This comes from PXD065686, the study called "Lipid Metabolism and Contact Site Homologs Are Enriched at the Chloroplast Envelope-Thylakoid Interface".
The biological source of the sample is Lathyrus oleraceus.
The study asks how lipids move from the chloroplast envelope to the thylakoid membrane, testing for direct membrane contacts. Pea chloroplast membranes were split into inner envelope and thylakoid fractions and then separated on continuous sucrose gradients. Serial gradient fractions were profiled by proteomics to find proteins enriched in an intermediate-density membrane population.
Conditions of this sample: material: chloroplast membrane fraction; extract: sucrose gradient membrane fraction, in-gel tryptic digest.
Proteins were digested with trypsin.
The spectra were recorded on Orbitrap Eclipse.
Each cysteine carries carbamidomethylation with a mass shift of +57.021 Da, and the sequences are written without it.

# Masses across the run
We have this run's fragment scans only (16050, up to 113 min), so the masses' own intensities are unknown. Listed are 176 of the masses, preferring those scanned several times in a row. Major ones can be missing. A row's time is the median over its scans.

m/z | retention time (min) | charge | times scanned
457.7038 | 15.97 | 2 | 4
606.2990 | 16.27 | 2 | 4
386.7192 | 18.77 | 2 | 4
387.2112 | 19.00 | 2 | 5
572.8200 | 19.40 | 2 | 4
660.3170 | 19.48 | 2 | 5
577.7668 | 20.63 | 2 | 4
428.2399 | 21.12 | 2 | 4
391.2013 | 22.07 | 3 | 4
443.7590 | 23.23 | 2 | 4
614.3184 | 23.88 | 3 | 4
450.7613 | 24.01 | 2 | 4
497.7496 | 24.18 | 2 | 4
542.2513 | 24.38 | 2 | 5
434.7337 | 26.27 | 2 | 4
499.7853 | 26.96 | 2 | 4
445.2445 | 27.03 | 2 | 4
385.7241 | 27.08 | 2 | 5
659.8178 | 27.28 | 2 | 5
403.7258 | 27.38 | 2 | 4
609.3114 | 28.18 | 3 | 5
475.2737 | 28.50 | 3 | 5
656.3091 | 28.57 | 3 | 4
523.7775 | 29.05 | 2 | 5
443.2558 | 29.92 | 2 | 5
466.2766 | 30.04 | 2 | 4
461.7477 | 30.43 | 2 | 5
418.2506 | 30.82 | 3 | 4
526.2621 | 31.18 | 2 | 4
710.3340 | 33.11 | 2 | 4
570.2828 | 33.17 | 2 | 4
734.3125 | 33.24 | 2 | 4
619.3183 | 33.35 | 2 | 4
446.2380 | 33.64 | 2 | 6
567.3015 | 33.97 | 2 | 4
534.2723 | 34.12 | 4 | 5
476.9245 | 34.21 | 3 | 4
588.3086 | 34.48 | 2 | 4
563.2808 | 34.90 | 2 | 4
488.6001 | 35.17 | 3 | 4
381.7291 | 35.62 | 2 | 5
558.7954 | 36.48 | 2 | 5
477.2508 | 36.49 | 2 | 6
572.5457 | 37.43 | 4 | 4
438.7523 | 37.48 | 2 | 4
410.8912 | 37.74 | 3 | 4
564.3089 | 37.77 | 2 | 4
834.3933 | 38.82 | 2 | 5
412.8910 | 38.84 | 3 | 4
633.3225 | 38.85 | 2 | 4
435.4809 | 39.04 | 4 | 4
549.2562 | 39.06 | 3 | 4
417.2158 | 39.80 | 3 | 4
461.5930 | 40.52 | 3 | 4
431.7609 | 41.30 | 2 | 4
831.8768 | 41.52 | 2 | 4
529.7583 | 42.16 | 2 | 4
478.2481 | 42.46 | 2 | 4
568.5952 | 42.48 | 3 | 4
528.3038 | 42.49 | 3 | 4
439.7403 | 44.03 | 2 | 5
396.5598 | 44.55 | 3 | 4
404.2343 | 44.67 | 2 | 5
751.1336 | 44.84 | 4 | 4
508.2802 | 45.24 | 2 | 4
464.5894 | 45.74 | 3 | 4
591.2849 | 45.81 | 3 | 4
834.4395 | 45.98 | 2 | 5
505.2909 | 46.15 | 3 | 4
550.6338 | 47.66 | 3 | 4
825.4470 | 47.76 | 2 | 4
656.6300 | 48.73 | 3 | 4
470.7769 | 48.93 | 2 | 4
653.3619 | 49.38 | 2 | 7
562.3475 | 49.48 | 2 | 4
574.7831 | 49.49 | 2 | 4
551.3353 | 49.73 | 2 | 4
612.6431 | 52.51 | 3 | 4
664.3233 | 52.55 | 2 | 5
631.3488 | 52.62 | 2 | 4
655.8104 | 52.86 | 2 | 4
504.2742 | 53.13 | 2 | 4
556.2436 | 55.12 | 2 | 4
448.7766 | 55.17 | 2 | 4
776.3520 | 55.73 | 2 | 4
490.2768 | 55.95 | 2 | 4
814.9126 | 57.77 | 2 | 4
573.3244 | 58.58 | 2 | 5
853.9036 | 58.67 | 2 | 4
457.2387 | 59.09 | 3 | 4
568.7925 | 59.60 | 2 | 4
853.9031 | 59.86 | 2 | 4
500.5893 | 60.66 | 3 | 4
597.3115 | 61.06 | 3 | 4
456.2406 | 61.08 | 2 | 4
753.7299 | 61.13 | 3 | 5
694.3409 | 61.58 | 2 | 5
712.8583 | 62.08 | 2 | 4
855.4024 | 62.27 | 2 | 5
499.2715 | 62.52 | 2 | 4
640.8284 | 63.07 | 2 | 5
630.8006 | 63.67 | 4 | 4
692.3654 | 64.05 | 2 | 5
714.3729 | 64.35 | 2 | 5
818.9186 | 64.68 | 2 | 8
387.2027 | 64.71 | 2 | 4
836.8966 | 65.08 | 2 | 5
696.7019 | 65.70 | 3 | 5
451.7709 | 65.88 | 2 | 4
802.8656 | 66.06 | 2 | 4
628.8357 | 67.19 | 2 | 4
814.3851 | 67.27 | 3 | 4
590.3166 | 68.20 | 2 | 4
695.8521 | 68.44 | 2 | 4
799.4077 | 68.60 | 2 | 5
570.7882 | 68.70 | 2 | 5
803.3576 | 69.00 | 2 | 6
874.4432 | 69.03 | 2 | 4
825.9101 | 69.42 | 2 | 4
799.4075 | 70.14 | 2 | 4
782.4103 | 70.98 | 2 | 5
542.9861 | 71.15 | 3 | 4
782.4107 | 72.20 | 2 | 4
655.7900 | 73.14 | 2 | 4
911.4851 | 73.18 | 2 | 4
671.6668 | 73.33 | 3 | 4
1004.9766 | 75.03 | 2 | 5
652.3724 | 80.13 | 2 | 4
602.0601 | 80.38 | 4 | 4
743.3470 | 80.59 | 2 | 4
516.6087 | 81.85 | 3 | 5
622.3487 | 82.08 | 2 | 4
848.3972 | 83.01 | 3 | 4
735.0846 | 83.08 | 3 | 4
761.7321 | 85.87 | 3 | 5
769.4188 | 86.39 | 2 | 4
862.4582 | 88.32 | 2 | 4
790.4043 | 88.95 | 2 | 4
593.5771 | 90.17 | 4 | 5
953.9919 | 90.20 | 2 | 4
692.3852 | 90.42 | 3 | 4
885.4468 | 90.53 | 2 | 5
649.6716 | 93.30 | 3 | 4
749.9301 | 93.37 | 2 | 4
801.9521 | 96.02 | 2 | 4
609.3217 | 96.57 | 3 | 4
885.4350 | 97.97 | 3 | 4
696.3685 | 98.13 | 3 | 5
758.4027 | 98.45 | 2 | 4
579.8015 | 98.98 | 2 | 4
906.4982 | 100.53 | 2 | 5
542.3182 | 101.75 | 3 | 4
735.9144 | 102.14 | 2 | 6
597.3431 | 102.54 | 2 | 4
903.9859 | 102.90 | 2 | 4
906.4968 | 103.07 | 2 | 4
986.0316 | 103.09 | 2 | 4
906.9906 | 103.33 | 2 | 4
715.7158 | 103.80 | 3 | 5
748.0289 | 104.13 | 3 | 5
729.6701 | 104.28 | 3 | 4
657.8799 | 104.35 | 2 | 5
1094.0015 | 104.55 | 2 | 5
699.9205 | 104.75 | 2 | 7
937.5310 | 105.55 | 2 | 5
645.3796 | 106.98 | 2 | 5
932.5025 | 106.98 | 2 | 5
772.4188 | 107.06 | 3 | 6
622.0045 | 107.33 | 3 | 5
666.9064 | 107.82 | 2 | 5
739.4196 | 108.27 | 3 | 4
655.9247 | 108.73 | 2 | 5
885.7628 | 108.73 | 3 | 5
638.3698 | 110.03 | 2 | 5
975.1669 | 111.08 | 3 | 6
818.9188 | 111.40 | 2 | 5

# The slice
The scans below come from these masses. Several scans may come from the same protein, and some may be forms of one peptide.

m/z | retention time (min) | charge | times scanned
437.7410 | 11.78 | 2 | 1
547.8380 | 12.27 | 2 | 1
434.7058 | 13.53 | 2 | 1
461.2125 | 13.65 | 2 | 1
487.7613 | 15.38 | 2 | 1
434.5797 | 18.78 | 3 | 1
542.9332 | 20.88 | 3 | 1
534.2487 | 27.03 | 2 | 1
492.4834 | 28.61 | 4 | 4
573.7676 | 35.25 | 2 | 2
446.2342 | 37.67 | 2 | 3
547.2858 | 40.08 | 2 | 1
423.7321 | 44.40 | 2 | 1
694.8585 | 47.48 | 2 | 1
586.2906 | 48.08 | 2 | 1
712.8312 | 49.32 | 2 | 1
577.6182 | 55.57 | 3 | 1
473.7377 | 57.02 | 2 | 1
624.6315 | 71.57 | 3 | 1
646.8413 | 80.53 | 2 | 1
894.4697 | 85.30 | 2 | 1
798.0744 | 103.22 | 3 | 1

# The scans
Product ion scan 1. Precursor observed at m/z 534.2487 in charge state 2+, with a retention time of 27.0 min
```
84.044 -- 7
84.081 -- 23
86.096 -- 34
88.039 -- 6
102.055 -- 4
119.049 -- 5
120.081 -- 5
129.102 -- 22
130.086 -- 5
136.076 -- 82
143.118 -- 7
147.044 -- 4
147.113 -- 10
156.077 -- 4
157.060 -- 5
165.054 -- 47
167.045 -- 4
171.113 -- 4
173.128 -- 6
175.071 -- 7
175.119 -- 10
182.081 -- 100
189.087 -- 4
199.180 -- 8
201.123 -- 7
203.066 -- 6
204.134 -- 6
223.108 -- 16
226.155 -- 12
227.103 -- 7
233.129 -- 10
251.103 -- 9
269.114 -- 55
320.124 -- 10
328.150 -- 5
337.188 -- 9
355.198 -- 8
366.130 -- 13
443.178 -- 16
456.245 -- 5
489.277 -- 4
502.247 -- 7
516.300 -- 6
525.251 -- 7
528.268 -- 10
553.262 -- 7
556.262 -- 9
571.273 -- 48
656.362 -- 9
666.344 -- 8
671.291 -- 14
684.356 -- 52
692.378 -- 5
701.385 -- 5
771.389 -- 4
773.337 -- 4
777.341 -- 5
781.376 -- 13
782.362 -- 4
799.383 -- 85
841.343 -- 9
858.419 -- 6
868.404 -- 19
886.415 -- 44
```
Ions assigned: y1+ +Y (182.081), y2+ +S (269.114), b2+ +KP (226.155), b3+ +E (355.198), b4+ +T (456.245), b5+ +D (571.273), b6+ +I (684.356), b7+ +D (799.383), b8+ +S (886.415), y2-H2O+ (251.103), y3-H2O+ (366.130), b3-H2O+ (337.188), b5-H2O+ (553.262), b6-H2O+ (666.344), b7-H2O+ (781.376), b7-NH3+ (782.362), b8-H2O+ (868.404), a6+ (656.362), a7+ (771.389), a8+ (858.419), int DS-CO (175.071), int DS (203.066), int PE (227.103), int PET (328.150), int PETD (443.178), int PETDI (556.262), int PETDID (671.291), immonium E-H2O (84.044), immonium K-NH3 (84.081), immonium L/I (86.096), immonium D (88.039), immonium E (102.055), immonium Y (136.076)
Interpretation: KPETDIDSY (confident, 99%)

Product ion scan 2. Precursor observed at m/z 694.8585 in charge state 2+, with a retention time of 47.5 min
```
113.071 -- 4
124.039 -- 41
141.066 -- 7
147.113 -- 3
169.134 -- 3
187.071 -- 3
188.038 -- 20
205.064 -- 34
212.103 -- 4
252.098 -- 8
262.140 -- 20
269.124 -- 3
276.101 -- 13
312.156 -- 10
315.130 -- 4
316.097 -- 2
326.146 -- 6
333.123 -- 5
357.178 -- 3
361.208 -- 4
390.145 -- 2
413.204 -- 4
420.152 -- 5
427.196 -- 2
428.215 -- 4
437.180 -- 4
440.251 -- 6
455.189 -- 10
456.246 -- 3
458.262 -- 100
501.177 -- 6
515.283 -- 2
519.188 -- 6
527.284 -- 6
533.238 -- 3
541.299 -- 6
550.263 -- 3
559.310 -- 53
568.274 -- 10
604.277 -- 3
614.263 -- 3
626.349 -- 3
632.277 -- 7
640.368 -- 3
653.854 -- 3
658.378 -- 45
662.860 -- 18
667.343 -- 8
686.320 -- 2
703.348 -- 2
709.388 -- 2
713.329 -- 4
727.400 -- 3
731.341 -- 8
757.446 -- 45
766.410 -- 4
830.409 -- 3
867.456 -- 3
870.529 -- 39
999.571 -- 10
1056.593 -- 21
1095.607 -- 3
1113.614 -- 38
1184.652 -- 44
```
Ions assigned: y1+ +K (147.113), y2+ +D (262.140), y3+ +V (361.208), y4+ +P (458.262), y5+ +T (559.310), y6+ +V (658.378), y7+ +V (757.446), y8+ +L (870.529), y9+ +E (999.571), y10+ +G (1056.593), y11+ +G (1113.614), y12+ +A (1184.652), b2+ +GM(ox) (205.064), b3+ +A (276.101), b4+ +G (333.123), b5+ +G (390.145), b6+ +E (519.188), b7+ +L (632.277), b8+ +V (731.341), b9+ +V (830.409), y4-H2O+ (440.251), y5-H2O+ (541.299), y6-H2O+ (640.368), y11-H2O+ (1095.607), b2-CH4SO+ (141.066), b3-CH4SO+ (212.103), b4-CH4SO+ (269.124), b5-CH4SO+ (326.146), b6-CH4SO+ (455.189), b6-H2O+ (501.177), b7-CH4SO+ (568.274), b7-H2O+ (614.263), b8-CH4SO+ (667.343), b8-H2O+ (713.329), b9-CH4SO+ (766.410), b10-CH4SO+ (867.456), a7+ (604.277), a8+ (703.348), precursor-CH4SO++ (662.860), int GE (187.071), int PVD (312.156), int AGGE (315.130), int GGEL (357.178), int TPVD (413.204)
Interpretation: GM(ox)AGGELVVTPVDK (confident, 99%)

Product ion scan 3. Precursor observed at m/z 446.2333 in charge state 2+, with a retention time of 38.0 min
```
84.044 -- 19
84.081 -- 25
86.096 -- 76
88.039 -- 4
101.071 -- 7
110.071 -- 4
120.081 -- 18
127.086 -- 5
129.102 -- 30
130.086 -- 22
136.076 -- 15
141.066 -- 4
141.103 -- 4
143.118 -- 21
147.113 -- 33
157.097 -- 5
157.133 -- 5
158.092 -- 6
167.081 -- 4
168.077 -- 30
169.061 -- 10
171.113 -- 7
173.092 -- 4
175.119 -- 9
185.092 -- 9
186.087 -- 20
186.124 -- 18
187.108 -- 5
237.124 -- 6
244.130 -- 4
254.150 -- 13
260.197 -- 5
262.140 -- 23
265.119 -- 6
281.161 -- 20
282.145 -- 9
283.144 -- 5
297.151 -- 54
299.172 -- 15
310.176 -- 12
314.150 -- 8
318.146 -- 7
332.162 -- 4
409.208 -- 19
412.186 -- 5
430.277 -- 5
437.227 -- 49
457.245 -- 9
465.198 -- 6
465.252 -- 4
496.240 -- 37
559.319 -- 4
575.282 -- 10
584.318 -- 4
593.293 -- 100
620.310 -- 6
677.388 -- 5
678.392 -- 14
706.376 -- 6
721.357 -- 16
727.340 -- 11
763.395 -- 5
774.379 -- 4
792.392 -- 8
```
Ions assigned: y1+ +K (147.113), y2+ +D (262.140), y3+ +F (409.208), y4+ +S (496.240), y5+ +P (593.293), y5++ (297.151), y6+ +I (706.376), y7+ +G (763.395), b2+ +QG (186.087), b3+ +I (299.172), y1-H2O+ (129.102), y1-NH3+ (130.086), y2-H2O+ (244.130), y5-H2O+ (575.282), b2-H2O+ (168.077), b2-NH3+ (169.061), b3-H2O+ (281.161), b3-NH3+ (282.145), b7-H2O+ (727.340), a1+ (101.071), a2+ (158.092), precursor-H2O++ (437.227), int PS-CO (157.097), int PS-H2O (167.081), int PS (185.092), int PSF-H2O (314.150), int PSF (332.162), immonium Q-NH3 (84.044), immonium K-NH3 (84.081), immonium L/I (86.096), immonium D (88.039), immonium F (120.081)
Interpretation: QGIPSFDK (confident, 99%)
Probably mixed in: VATYFYK (2+), giving b2+ (171.113), y2+ (310.176), y3+ (457.245), y4+ (620.310), y5+ (721.357), y6+ (792.392)

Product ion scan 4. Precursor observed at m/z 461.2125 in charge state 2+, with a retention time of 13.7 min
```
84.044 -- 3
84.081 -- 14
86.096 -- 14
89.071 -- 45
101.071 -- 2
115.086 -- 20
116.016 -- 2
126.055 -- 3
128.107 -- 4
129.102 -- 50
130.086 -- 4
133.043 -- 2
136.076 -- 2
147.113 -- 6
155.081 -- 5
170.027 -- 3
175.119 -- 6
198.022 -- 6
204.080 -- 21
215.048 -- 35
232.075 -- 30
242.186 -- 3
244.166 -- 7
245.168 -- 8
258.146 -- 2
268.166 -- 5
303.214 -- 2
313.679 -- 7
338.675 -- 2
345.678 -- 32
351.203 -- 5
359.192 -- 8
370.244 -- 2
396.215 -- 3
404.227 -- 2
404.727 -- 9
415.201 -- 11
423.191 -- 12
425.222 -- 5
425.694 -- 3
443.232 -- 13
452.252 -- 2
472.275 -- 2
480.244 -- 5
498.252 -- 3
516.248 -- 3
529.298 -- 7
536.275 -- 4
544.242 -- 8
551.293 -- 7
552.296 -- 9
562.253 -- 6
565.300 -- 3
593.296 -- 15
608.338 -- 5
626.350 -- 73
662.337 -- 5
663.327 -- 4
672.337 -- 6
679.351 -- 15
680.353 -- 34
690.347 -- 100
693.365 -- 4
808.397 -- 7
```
Ions assigned: y1+ +K (147.113), y3+ +M(ox)E (423.191), y4+ +I (536.275), y5+ +G (593.296), y6+ +P (690.347), y6++ (345.678), y7++ +C (425.694), b2+ +AC (232.075), y1-H2O+ (129.102), y1-NH3+ (130.086), y2-H2O+ (258.146), y3-CH4SO+ (359.192), y4-CH4SO+ (472.275), y5-CH4SO+ (529.298), y6-CH4SO+ (626.350), y6-H2O+ (672.337), y6-CH4SO++ (313.679), a2+ (204.080), int PGI (268.166), int PGIM(ox) (415.201), int PGIM(ox)E (544.242), immonium E-H2O (84.044), immonium K-NH3 (84.081), immonium L/I (86.096), immonium C(cam) (133.043)
Interpretation: ACPGIM(ox)EK (confident, 99%)

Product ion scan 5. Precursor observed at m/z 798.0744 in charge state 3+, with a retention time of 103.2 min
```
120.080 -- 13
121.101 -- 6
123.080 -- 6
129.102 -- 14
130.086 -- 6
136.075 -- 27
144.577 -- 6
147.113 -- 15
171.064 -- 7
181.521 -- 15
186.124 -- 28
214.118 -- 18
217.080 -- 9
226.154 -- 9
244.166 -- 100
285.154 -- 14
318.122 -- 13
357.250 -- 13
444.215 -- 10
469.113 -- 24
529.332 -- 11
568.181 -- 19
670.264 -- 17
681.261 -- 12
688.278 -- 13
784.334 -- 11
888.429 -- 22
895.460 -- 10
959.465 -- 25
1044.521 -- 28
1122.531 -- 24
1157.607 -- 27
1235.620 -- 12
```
Ions assigned: y1+ +K (147.113), y2+ +P (244.166), y3+ +I (357.250), y9+ (1044.521), y10+ +L (1157.607), b2+ +NV (214.118), b3+ +A (285.154), b10+ (888.429), b11+ +A (959.465), b12+ +Y (1122.531), b13+ +I (1235.620), y1-H2O+ (129.102), y1-NH3+ (130.086), y2-H2O+ (226.154), b11-CH4SO+ (895.460), a2+ (186.124), immonium Y (136.075)
Interpretation: NVAAGM(ox)TGGLAYILDEDNTLIPK (fairly confident, 90%)

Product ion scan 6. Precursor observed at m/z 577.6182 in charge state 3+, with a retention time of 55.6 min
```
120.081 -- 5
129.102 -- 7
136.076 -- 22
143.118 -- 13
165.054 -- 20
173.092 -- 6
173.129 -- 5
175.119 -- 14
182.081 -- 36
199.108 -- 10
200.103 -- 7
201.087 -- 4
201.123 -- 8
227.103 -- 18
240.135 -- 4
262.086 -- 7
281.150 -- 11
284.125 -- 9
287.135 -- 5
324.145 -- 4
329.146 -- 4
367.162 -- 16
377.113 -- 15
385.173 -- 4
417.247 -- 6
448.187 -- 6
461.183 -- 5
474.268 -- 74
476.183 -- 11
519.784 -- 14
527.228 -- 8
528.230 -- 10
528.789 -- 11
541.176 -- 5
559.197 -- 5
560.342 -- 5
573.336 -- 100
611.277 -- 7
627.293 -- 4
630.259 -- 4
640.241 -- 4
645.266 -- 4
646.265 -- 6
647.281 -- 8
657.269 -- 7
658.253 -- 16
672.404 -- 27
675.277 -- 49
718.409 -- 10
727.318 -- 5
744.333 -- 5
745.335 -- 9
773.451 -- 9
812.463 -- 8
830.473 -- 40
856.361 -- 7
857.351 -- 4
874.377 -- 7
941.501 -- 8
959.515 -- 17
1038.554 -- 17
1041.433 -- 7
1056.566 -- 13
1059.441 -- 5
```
Ions assigned: y1+ +R (175.119), y3+ +LE (417.247), y4+ +G (474.268), y5+ +V (573.336), y6+ +V (672.404), y7+ +T (773.451), y8+ +G (830.473), y9+ +E (959.515), y10+ +P (1056.566), y10++ (528.789), b2+ +AQ (200.103), b4+ +NM(ox) (461.183), b6+ +DV (675.277), b10+ (1059.441), y2-NH3+ (287.135), y8-H2O+ (812.463), y9-H2O+ (941.501), y10-H2O+ (1038.554), y10-H2O++ (519.784), b6-CH4SO+ (611.277), b6-H2O+ (657.269), b6-NH3+ (658.253), b10-H2O+ (1041.433), a6+ (647.281), int TV-CO (173.129), int PE-CO (199.108), int TV (201.123), int PE (227.103), int NM(ox) (262.086), int PEG (284.125), int NM(ox)D (377.113), int PEGT (385.173), int NM(ox)DV (476.183)
Interpretation: AQNM(ox)DVPEGTVVGLER (confident, 99%)

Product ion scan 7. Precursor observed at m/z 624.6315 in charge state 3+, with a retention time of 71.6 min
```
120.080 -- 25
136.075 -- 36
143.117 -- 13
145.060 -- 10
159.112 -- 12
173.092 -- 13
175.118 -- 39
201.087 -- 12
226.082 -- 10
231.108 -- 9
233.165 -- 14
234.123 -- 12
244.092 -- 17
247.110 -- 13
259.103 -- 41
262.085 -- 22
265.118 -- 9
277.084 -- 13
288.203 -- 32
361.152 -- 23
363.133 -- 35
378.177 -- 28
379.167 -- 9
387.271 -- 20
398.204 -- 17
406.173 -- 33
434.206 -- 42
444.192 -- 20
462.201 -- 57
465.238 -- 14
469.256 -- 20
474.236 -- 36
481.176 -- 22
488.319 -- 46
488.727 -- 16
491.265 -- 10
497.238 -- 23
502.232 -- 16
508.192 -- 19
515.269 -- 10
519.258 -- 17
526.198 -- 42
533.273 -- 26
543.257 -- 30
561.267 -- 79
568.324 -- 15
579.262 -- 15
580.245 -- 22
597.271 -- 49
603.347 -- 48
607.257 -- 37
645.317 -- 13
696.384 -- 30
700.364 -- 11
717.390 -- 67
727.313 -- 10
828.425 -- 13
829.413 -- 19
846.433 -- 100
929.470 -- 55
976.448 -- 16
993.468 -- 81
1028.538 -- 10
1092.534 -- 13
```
Ions assigned: y1+ +R (175.118), y2+ +L (288.203), y3+ +V (387.271), y4+ +T (488.319), y5+ +D (603.347), y6+ +N (717.390), y7+ +E (846.433), y8+ +M(ox) (993.468), y8++ (497.238), y9+ +V (1092.534), b2+ +SG (145.060), b3+ +N (259.103), b4+ +F (406.173), b5+ +L (519.258), y6-NH3+ (700.364), y7-H2O+ (828.425), y7-NH3+ (829.413), y8-CH4SO+ (929.470), y8-NH3+ (976.448), y8-CH4SO++ (465.238), y8-NH3++ (488.727), y9-CH4SO+ (1028.538), b5-NH3+ (502.232), a3+ (231.108), a4+ (378.177), a5+ (491.265), int EN-H2O (226.082), int EN (244.092), int VM(ox) (247.110), int M(ox)E (277.084), immonium F (120.080)
Interpretation: SGNFLSSSVM(ox)ENDTVLR (confident, 99%)

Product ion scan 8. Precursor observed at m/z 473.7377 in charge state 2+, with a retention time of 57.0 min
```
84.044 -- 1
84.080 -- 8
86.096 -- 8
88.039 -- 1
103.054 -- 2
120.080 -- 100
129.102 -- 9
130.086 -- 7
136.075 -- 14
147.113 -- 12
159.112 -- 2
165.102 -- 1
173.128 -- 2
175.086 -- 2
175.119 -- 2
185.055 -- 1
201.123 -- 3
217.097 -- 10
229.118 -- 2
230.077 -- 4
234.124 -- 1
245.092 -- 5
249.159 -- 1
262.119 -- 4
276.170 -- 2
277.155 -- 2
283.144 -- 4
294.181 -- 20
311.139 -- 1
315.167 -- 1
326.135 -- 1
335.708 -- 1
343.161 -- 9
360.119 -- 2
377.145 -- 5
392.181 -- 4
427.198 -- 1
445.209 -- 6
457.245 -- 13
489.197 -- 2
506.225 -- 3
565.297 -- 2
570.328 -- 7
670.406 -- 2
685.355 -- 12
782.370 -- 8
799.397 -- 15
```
Ions assigned: y1+ +K (147.113), y2+ +F (294.181), y3+ +Y (457.245), y4+ +L (570.328), y5+ +D (685.355), y6+ +N (799.397), b2+ +FN (262.119), b3+ +D (377.145), y1-H2O+ (129.102), y1-NH3+ (130.086), y2-H2O+ (276.170), y2-NH3+ (277.155), y6-NH3+ (782.370), b2-NH3+ (245.092), b3-NH3+ (360.119), a2+ (234.124), int DL-CO (201.123), int DL (229.118), int ND (230.077), int YF-CO (283.144), int YF (311.139), int NDL (343.161), int DLY (392.181), int NDLY (506.225), immonium K-NH3 (84.080), immonium L/I (86.096), immonium D (88.039), immonium F (120.080), immonium Y (136.075)
Interpretation: FNDLYFK (confident, 99%)

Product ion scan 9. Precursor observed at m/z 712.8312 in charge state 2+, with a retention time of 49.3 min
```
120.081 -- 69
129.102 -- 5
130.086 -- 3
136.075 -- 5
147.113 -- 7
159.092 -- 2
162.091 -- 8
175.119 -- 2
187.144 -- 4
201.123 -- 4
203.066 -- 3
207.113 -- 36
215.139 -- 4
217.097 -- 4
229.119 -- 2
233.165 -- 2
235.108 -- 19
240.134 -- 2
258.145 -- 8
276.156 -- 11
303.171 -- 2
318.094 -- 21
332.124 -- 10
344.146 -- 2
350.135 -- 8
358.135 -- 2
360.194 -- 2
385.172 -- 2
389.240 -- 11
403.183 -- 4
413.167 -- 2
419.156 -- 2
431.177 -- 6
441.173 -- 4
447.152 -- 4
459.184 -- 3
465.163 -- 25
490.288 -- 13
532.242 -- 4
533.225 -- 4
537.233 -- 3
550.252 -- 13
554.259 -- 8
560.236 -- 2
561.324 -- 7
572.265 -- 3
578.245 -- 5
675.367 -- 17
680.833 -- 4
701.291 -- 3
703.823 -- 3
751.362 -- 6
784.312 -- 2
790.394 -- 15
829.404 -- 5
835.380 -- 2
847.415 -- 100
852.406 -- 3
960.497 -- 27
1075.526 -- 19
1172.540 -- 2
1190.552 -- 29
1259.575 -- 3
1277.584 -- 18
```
Ions assigned: y1+ +K (147.113), y2+ +E (276.156), y3+ +I (389.240), y4+ +T (490.288), y5+ +A (561.324), y6+ +N (675.367), y7+ +D (790.394), y8+ +G (847.415), y9+ +L (960.497), y10+ +D (1075.526), y11+ +D (1190.552), y12+ +S (1277.584), b2+ +FS (235.108), b3+ +D (350.135), b4+ +D (465.163), b5+ +L (578.245), y1-H2O+ (129.102), y1-NH3+ (130.086), y2-H2O+ (258.145), y8-H2O+ (829.404), y11-H2O+ (1172.540), y12-H2O+ (1259.575), b2-H2O+ (217.097), b3-H2O+ (332.124), b4-H2O+ (447.152), b5-H2O+ (560.236), a2+ (207.113), a5+ (550.252), precursor-H2O++ (703.823), int TI-CO (187.144), int DL-CO (201.123), int SD (203.066), int TI (215.139), int DL (229.119), int SDD (318.094), int DDL (344.146), int GDNA (358.135), int SDDL (431.177), immonium F (120.081)
Interpretation: FSDDLGDNATIEK (confident, 99%)

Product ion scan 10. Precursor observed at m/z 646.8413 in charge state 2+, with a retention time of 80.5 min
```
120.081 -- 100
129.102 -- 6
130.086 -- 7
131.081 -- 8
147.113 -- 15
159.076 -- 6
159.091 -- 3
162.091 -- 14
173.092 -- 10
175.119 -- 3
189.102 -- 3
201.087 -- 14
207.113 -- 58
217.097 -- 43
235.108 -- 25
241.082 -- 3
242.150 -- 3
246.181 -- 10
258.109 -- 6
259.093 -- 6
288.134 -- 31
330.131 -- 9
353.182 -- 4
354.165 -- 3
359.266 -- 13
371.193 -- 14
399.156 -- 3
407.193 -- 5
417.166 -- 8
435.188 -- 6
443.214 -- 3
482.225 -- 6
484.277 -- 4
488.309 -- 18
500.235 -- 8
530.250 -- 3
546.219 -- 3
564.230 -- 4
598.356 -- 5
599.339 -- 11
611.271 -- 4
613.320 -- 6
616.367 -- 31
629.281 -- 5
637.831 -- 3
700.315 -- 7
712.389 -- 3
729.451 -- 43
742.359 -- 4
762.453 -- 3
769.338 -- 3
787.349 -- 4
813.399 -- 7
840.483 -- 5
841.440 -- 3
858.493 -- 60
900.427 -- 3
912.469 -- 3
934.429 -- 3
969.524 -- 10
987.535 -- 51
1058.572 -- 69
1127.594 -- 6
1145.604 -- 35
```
Ions assigned: y1+ +K (147.113), y2+ +V (246.181), y3+ +L (359.266), y4+ +E (488.309), y5+ +Q (616.367), y6+ +I (729.451), y7+ +E (858.493), y8+ +E (987.535), y9+ +A (1058.572), y10+ +S (1145.604), b2+ +FS (235.108), b4+ +AE (435.188), b5+ +E (564.230), y1-H2O+ (129.102), y1-NH3+ (130.086), y5-H2O+ (598.356), y5-NH3+ (599.339), y7-H2O+ (840.483), y8-H2O+ (969.524), y10-H2O+ (1127.594), b2-H2O+ (217.097), b3-H2O+ (288.134), b5-H2O+ (546.219), a2+ (207.113), a4+ (407.193), precursor-H2O++ (637.831), int SA-CO (131.081), int SA (159.076), int AE-CO (173.092), int AE (201.087), int EE-H2O (241.082), int IQ (242.150), int QE (258.109), int EE (259.093), int AEE (330.131), int EIQ-H2O (353.182), int EIQ (371.193), int AEEI (443.214), int IQEL (484.277), int EEIQ (500.235), immonium F (120.081)
Interpretation: FSAEEIQELVK (confident, 99%)

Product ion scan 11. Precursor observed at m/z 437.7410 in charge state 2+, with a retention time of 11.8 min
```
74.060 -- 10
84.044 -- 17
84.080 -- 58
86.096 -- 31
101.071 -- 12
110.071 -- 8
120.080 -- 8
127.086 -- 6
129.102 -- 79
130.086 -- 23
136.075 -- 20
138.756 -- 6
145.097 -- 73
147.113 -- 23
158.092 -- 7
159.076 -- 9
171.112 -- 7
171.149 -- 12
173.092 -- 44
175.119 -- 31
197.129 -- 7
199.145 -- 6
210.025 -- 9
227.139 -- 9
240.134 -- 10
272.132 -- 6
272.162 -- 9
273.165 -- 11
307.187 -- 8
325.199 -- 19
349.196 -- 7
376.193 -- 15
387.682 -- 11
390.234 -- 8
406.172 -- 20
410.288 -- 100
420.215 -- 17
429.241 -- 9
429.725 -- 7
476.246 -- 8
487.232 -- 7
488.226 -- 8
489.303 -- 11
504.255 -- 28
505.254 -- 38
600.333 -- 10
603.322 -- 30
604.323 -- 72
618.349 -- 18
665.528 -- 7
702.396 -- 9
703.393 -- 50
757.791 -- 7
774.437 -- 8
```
Ions assigned: y1+ +R (175.119), y3+ +SN (376.193), y4+ +Q (504.255), y5+ +V (603.322), y6+ +V (702.396), b2+ +TA (173.092), b3+ +V (272.162), y1-NH3+ (158.092), y2-NH3+ (272.132), y4-NH3+ (487.232), a1+ (74.060), a2+ (145.097), immonium Q-NH3 (84.044), immonium Q (101.071)
Interpretation: TAVVQSNR (confident, 98%)

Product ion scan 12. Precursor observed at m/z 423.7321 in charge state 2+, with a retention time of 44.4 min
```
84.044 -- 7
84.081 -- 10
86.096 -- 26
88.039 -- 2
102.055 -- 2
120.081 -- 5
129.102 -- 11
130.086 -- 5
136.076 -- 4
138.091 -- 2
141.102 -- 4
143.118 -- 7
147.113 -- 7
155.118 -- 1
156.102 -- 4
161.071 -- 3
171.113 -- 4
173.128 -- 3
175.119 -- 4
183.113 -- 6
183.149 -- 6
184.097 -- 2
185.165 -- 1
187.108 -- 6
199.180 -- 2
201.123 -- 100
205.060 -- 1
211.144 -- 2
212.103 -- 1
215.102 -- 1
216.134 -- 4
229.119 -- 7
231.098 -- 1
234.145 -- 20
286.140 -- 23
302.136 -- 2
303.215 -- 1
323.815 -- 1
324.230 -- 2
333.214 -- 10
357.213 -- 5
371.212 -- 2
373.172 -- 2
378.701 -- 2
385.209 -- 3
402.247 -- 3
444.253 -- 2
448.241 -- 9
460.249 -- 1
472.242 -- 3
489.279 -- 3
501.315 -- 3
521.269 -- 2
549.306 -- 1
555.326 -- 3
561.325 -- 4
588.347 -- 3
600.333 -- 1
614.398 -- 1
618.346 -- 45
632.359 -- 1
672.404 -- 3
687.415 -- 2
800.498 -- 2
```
Ions assigned: y1+ +K (147.113), y2+ +S (234.145), y3+ +V (333.214), y4+ +D (448.241), y5+ +L (561.325), y6+ +G (618.346), b2+ +DL (229.119), b3+ +G (286.140), y1-H2O+ (129.102), y1-NH3+ (130.086), y2-H2O+ (216.134), y6-H2O+ (600.333), y7-H2O++ (357.213), a1+ (88.039), a2+ (201.123), int LG-CO (143.118), int LG (171.113), int VS (187.108), int DV (215.102), int DVS (302.136), int GLDV (385.209), immonium K-NH3 (84.081), immonium L/I (86.096)
Interpretation: DLGLDVSK (confident, 99%)

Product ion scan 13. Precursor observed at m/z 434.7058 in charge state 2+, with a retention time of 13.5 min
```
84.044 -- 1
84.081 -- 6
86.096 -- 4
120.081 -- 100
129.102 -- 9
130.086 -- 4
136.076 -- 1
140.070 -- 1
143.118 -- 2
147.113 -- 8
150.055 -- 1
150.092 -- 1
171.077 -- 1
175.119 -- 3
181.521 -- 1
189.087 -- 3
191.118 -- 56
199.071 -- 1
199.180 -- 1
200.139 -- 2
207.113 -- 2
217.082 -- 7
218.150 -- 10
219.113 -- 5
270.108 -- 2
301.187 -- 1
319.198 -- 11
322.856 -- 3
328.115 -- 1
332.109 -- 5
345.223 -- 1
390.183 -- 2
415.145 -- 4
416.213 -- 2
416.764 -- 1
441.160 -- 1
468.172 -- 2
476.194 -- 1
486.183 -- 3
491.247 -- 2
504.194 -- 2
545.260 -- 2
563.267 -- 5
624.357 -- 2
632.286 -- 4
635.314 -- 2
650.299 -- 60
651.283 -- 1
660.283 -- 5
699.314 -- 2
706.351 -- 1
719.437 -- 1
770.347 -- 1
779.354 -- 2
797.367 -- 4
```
Ions assigned: y1+ +K (147.113), y2+ +A (218.150), y3+ +T (319.198), y5+ +ED (563.267), y6+ +S (650.299), y7+ +F (797.367), b2+ +AF (219.113), y1-H2O+ (129.102), y1-NH3+ (130.086), y2-H2O+ (200.139), y3-H2O+ (301.187), y4-H2O+ (416.213), y5-H2O+ (545.260), y6-H2O+ (632.286), y7-H2O+ (779.354), y7-H2O++ (390.183), a2+ (191.118), int SE-CO (189.087), int SE-H2O (199.071), int SE (217.082), int SED (332.109), immonium E-H2O (84.044), immonium K-NH3 (84.081), immonium F (120.081)
Interpretation: AFSEDTAK (confident, 99%)

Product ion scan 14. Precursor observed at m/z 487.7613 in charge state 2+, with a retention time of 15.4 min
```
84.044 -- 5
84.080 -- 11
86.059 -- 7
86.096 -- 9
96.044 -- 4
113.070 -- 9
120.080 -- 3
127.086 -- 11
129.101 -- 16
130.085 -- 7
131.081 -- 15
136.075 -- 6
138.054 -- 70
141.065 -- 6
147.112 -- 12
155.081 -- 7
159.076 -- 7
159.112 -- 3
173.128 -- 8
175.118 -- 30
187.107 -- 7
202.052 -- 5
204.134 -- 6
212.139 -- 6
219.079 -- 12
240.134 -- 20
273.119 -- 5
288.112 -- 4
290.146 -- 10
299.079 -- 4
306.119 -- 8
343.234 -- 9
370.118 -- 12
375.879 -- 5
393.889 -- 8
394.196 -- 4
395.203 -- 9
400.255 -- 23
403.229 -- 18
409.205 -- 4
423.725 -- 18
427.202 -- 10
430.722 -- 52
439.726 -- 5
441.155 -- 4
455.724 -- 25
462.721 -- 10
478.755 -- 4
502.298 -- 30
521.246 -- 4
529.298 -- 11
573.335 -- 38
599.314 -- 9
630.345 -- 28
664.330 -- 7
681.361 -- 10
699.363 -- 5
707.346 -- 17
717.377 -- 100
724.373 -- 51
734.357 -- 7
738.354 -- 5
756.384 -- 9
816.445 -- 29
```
Ions assigned: y1+ +K (147.112), y3+ +PV (343.234), y4+ +G (400.255), y5+ +E (529.298), y6+ +T (630.345), y7+ +S (717.377), y8+ +V (816.445), b2+ +GT (159.076), y1-H2O+ (129.101), y1-NH3+ (130.085), y7-H2O+ (699.363), b2-H2O+ (141.065), b3-H2O+ (240.134), a2+ (131.081), precursor-H2O++ (478.755), immonium E-H2O (84.044), immonium K-NH3 (84.080)
Interpretation: GTVSTEGPVK (confident, 99%)

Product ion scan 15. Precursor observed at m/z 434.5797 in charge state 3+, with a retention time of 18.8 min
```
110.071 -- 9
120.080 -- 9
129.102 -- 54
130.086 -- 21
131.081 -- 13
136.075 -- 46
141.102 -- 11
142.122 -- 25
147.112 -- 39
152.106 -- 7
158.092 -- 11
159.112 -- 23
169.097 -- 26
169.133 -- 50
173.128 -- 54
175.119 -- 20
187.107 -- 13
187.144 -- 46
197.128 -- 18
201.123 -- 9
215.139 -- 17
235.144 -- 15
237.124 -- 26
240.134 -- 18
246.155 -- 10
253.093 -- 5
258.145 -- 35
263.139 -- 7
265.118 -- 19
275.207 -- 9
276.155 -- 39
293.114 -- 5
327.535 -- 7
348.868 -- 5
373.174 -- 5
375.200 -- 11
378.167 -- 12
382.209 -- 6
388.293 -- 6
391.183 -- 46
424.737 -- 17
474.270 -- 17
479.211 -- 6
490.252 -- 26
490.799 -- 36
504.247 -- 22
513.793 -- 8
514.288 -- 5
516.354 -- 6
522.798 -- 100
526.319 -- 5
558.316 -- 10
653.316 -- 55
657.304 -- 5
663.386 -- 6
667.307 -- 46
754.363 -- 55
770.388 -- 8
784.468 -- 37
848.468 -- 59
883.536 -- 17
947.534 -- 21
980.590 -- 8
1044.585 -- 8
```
Ions assigned: y1+ +K (147.112), y2+ +K (275.207), y3+ +L (388.293), y4+ +Q (516.354), y5+ +M(ox) (663.386), y7+ +GQ (848.468), y7++ (424.737), y8+ +V (947.534), y8++ (474.270), y9+ +P (1044.585), y9++ (522.798), y9+++ (348.868), y10++ +A (558.316), b2+ +VS (187.107), b3+ +A (258.145), y1-H2O+ (129.102), y1-NH3+ (130.086), y7-CH4SO+ (784.468), y8-CH4SO+ (883.536), y9-CH4SO+ (980.590), y9-CH4SO++ (490.799), y9-NH3++ (514.288), y10-CH4SO++ (526.319), b2-H2O+ (169.097), b3-H2O+ (240.134), a2+ (159.112), int PVGQ (382.209), int PVGQM(ox)Q (657.304)
Interpretation: VSAPVGQM(ox)QLKK (confident, 99%)

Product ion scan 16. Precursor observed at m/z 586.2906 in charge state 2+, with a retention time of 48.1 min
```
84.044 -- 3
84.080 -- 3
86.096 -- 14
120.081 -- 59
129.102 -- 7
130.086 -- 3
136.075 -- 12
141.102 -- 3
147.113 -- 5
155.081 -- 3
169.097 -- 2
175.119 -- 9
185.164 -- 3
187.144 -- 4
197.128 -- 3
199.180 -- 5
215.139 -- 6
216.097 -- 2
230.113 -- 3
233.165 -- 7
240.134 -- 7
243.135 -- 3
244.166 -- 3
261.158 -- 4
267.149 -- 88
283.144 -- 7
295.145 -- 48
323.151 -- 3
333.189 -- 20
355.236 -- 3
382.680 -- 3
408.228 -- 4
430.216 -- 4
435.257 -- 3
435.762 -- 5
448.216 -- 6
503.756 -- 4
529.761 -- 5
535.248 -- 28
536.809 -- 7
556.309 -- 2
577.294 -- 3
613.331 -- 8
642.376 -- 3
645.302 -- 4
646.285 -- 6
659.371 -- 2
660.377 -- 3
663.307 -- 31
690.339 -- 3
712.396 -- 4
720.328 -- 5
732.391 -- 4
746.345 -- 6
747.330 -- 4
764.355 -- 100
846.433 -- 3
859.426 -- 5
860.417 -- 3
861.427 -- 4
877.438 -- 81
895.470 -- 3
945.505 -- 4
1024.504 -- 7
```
Ions assigned: y1+ +R (175.119), y3+ +TG (333.189), y4+ +D (448.216), y5+ +S (535.248), y6+ +Q (663.307), y7+ +T (764.355), y7++ (382.680), y8+ +I (877.438), y9+ +F (1024.504), b2+ +FF (295.145), b3+ +I (408.228), y6-H2O+ (645.302), y6-NH3+ (646.285), y6-H2O++ (323.151), y7-H2O+ (746.345), y7-NH3+ (747.330), y8-H2O+ (859.426), y8-NH3+ (860.417), y8-H2O++ (430.216), y9-H2O++ (503.756), a2+ (267.149), int IT-CO (187.144), int IT-H2O (197.128), int IT (215.139), int QS (216.097), int TQ (230.113), int FI-CO (233.165), int FI (261.158), immonium Q-NH3 (84.044), immonium L/I (86.096), immonium F (120.081)
Interpretation: FFITQSDTGR (confident, 99%)

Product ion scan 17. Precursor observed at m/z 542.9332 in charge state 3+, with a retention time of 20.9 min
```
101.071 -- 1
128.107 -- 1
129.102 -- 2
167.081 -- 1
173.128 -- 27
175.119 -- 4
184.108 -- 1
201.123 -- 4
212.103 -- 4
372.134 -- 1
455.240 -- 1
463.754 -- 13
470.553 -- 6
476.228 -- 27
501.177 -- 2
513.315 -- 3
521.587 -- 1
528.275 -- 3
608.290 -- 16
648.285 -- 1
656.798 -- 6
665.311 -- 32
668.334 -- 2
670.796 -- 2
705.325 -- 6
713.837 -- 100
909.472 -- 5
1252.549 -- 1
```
Ions assigned: y1+ +R (175.119), y4+ +PIQ (513.315), y7++ +PCR (463.754), y8++ +E (528.275), y9++ +C (608.290), y10++ +N (665.311), y11++ +P (713.837), y11+++ (476.228), b2+ +TV (201.123), y7-NH3+ (909.472), y7-NH3++ (455.240), y10-NH3++ (656.798), y11-NH3++ (705.325), a2+ (173.128), int PN-CO (184.108), int PN (212.103), int PNC (372.134), int PNCE (501.177), immonium Q (101.071)
Interpretation: TVPNCEPCRPIQR (confident, 99%)

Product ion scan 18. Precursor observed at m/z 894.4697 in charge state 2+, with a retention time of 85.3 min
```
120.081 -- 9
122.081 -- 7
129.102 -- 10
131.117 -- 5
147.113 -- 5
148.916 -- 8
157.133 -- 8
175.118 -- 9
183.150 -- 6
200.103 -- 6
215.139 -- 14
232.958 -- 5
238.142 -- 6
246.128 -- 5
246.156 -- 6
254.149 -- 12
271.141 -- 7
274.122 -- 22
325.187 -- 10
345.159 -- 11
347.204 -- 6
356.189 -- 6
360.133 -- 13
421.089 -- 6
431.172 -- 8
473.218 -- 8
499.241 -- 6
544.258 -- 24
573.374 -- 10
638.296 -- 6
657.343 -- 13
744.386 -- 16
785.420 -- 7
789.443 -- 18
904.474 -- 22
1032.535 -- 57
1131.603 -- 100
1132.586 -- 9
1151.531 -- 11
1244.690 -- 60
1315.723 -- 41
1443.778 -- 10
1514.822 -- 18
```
Ions assigned: y1+ +R (175.118), y2+ +A (246.156), y3+ +T (347.204), y5+ +LL (573.374), y7+ +SE (789.443), y8+ +D (904.474), y9+ +Q (1032.535), y10+ +V (1131.603), y11+ +I (1244.690), y12+ +A (1315.723), y13+ +Q (1443.778), y14+ +A (1514.822), b2+ +LC (274.122), b3+ +A (345.159), b4+ +Q (473.218), b5+ +A (544.258), b6+ +I (657.343), a2+ (246.128), int AQ (200.103), int LT (215.139), int AQA (271.141), int CAQ (360.133), int CAQA (431.172)
Interpretation: LCAQAIVQDSELLTAR (confident, 99%)

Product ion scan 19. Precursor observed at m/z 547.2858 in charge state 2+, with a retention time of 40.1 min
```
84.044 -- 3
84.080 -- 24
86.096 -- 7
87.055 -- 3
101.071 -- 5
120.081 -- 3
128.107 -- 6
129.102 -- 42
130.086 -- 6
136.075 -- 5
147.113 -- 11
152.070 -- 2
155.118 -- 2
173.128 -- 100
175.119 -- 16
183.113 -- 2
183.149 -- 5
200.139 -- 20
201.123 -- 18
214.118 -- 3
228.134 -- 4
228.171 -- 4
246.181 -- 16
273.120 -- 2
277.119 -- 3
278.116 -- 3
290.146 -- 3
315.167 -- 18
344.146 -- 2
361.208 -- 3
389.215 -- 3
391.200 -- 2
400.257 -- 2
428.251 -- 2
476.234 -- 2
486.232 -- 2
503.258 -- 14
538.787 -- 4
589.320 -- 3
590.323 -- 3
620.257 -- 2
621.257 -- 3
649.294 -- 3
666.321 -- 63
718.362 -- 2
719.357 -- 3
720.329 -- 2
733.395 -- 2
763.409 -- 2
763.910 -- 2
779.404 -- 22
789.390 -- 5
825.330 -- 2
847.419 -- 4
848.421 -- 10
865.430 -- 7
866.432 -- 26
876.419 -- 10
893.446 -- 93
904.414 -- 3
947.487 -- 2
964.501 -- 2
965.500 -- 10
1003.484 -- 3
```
Ions assigned: y1+ +R (175.119), y2+ +D (290.146), y3+ +V (389.215), y4+ +N (503.258), y5+ +Y (666.321), y6+ +I (779.404), y7+ +N (893.446), b2+ +TV (201.123), b3+ +N (315.167), b4+ +I (428.251), y2-NH3+ (273.120), y4-NH3+ (486.232), y5-NH3+ (649.294), y7-NH3+ (876.419), b2-H2O+ (183.113), a2+ (173.128), a4+ (400.257), int NI-CO (200.139), int VN (214.118), int NI (228.134), int YN (278.116), int NIY (391.200), immonium L/I (86.096), immonium N (87.055), immonium Y (136.075)
Interpretation: TVNIYNVDR (confident, 99%)
Probably mixed in: KVFEIDDVK (2+), giving y1+ (147.113), b2+ (228.171), y2+ (246.181), y3+ (361.208), y4+ (476.234), y5+ (589.320), y6+ (718.362), b7+ (847.419), y7+ (865.430), y8+ (964.501)

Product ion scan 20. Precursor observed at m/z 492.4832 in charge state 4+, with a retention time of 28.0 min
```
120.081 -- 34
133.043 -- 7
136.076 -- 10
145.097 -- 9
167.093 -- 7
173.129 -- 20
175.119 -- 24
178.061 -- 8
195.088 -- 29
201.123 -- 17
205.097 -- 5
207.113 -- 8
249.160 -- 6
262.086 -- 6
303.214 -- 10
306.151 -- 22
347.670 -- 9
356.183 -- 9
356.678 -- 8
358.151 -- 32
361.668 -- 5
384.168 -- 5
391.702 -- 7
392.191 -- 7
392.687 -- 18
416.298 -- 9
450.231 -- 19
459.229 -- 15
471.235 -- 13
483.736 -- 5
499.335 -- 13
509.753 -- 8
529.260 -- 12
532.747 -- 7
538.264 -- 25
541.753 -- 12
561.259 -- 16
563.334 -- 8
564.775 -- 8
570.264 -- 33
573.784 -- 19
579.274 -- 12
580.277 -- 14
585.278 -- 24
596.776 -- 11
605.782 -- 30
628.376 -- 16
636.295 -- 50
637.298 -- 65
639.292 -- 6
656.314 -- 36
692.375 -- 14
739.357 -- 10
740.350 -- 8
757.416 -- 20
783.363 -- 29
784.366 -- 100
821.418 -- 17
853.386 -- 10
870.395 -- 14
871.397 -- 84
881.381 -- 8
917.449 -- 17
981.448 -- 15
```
Ions assigned: y1+ +R (175.119), y2+ +K (303.214), y3+ +L (416.298), y4+ +M(ox) (563.334), y5+ +E (692.375), y6+ +E (821.418), y7+ +C (981.448), y8++ +T (541.753), y9++ +G (570.264), y10++ +A (605.782), y16+++ (637.298), b2+ +GH (195.088), b3+ +Y (358.151), b4+ +L (471.235), b5+ +N (585.278), b6+ +A (656.314), y4-CH4SO+ (499.335), y5-CH4SO+ (628.376), y6-CH4SO+ (757.416), y7-CH4SO+ (917.449), y8-CH4SO++ (509.753), y8-H2O++ (532.747), y9-CH4SO++ (538.264), y9-H2O++ (561.259), y10-CH4SO++ (573.784), y10-H2O++ (596.776), b6-NH3+ (639.292), b7-H2O+ (739.357), a2+ (167.093), immonium C(cam) (133.043), immonium Y (136.076)
Interpretation: GHYLNATAGTCEEM(ox)LKR (confident, 99%)
Probably mixed in: LSFGESTSR (2+), giving b2+ (201.123), y4+ (450.231), y5+ (579.274), y6+ (636.295), y7+ (783.363), y8+ (870.395)

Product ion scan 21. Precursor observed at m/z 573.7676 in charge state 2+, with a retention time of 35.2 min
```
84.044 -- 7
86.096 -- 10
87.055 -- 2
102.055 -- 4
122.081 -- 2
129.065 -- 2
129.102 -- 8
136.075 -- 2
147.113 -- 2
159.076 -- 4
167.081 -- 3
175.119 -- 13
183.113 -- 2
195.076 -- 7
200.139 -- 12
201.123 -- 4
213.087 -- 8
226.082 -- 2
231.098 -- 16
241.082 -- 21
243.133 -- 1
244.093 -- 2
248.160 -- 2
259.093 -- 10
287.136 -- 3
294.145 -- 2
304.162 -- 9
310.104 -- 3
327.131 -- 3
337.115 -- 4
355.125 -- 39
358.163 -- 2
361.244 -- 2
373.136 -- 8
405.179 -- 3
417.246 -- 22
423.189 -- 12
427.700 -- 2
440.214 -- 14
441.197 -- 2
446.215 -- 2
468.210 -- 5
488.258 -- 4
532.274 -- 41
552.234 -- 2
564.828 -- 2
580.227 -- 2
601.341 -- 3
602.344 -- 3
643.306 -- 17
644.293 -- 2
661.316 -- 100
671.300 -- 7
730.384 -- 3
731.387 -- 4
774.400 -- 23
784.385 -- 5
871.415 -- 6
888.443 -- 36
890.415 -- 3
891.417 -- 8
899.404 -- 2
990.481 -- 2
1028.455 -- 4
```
Ions assigned: y1+ +R (175.119), y2+ +E (304.162), y3+ +I (417.246), y4+ +D (532.274), y5+ +E (661.316), y6+ +I (774.400), y7+ +N (888.443), b2+ +EE (259.093), b3+ +N (373.136), y2-NH3+ (287.136), y5-H2O+ (643.306), y5-NH3+ (644.293), y7-NH3+ (871.415), b2-H2O+ (241.082), b3-H2O+ (355.125), b4-H2O+ (468.210), a1+ (102.055), a2+ (231.098), int EN-H2O (226.082), int IE (243.133), int EN (244.093), int IED (358.163), immonium E-H2O (84.044), immonium L/I (86.096), immonium N (87.055)
Interpretation: EENIEDIER (confident, 99%)

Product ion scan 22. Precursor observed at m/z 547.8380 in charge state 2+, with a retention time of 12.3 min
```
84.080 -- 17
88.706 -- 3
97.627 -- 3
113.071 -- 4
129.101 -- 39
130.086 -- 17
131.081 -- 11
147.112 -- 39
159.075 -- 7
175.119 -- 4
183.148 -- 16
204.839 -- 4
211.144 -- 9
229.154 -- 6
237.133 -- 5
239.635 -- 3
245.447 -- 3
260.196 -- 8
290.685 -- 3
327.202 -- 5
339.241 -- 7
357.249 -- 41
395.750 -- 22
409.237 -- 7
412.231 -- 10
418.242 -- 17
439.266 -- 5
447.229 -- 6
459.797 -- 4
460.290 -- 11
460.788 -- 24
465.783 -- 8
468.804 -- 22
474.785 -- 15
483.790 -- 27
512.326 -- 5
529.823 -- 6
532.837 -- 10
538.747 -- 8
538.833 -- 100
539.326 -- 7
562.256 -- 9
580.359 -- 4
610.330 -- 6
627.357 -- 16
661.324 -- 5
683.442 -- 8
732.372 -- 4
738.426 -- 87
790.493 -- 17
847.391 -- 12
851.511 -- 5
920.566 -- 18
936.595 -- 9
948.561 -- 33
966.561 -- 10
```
Ions assigned: y1+ +K (147.112), y2+ +L (260.196), y3+ +P (357.249), y6+ +PTK (683.442), y8+ +PR (936.595), y8++ (468.804), b2+ +AS (159.075), b4+ +PR (412.231), b6+ +PT (610.330), b7+ +K (738.426), b8++ +P (418.242), b9+ +L (948.561), b9++ (474.785), y1-H2O+ (129.101), y1-NH3+ (130.086), y3-H2O+ (339.241), y8-H2O++ (459.797), y8-NH3++ (460.290), b8-H2O++ (409.237), b9-H2O++ (465.783), a2+ (131.081), a9+ (920.566), precursor-H2O++ (538.833), precursor-NH3++ (539.326), int PL-CO (183.148), int PL (211.144), int PTK (327.202), int PRPTK (580.359), immonium K-NH3 (84.080)
Interpretation: ASPRPTKPLK (confident, 99%)
Probably mixed in: TM(ox)DAVDASGGR (2+), giving y1+ (175.119), y5+ (447.229), y6+ (562.256), y7+ (661.324), y9+ (847.391)

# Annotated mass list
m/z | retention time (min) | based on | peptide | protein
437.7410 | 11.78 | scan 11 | TAVVQSNR | Protein kinase domain-containing protein (A0A9D4W3U7)
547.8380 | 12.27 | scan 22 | ASPRPTKPLK | Phytoene dehydrogenase (A0A9D4WQ12)
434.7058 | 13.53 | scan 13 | AFSEDTAK | glutamate synthase (ferredoxin) (A0A9D4XTP6)
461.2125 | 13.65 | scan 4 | ACPGIM(ox)EK | Protein kinase domain-containing protein (A0A9D4W3U7)
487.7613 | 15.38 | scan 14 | GTVSTEGPVK | ACT domain-containing protein ACR (A0A9D4WHK6)
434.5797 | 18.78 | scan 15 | VSAPVGQM(ox)QLKK | glutamate synthase (ferredoxin) (A0A9D4XTP6)
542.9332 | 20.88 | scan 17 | TVPNCEPCRPIQR | Phytoene dehydrogenase (A0A9D4WQ12)
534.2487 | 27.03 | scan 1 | KPETDIDSY | ACT domain-containing protein ACR (A0A9D4WHK6)
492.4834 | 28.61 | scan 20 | GHYLNATAGTCEEM(ox)LKR | rbcL
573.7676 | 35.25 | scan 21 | EENIEDIER | glutamate synthase (ferredoxin) (A0A9D4XTP6)
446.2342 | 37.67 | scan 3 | QGIPSFDK | glutamate synthase (ferredoxin) (A0A9D4XTP6)
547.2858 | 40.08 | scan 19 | TVNIYNVDR | glutamate synthase (ferredoxin) (A0A9D4XTP6)
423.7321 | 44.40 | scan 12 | DLGLDVSK | ACT domain-containing protein ACR (A0A9D4WHK6)
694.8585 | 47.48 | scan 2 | GM(ox)AGGELVVTPVDK | glutamate synthase (ferredoxin) (A0A9D4XTP6)
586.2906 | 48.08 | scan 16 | FFITQSDTGR | ACT domain-containing protein ACR (A0A9D4WHK6)
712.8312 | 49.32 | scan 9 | FSDDLGDNATIEK | PsbP domain-containing protein 4 (A0A9D4WMT5)
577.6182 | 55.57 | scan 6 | AQNM(ox)DVPEGTVVGLER | Protein kinase domain-containing protein (A0A9D4W3U7)
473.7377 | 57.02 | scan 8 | FNDLYFK | Protein kinase domain-containing protein (A0A9D4W3U7)
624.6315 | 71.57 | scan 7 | SGNFLSSSVM(ox)ENDTVLR | glutamate synthase (ferredoxin) (A0A9D4XTP6)
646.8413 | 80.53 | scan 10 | FSAEEIQELVK | Thioredoxin domain-containing protein (A0A9D4WYK3)
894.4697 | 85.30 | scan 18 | LCAQAIVQDSELLTAR | Phytoene dehydrogenase (A0A9D4WQ12)
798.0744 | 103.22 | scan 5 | NVAAGM(ox)TGGLAYILDEDNTLIPK | glutamate synthase (ferredoxin) (A0A9D4XTP6)

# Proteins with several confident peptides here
- Scans 1, 12, 14 and 16: 4 peptides of ACT domain-containing protein ACR (KIW84_066208, A0A9D4WHK6). These scans cover residues 111-128, 132-141 and 274-282 of its 282 residues.
- Scans 2, 3, 5, 7, 13, 15, 19 and 21: 8 peptides of glutamate synthase (ferredoxin) (KIW84_032656, A0A9D4XTP6). These scans cover residues 161-168, 237-245, 532-548, 876-883, 1364-1372, 1430-1443, 1513-1535 and 1546-1557 of its 1616 residues.
- Scans 4, 6, 8 and 11: 4 peptides of Protein kinase domain-containing protein (KIW84_060781, A0A9D4W3U7). These scans cover residues 28-35, 97-103, 366-381 and 540-547 of its 631 residues.
- Scans 17, 18 and 22: 3 peptides of Phytoene dehydrogenase (KIW84_052927, A0A9D4WQ12). These scans cover residues 103-112, 514-526 and 556-571 of its 582 residues.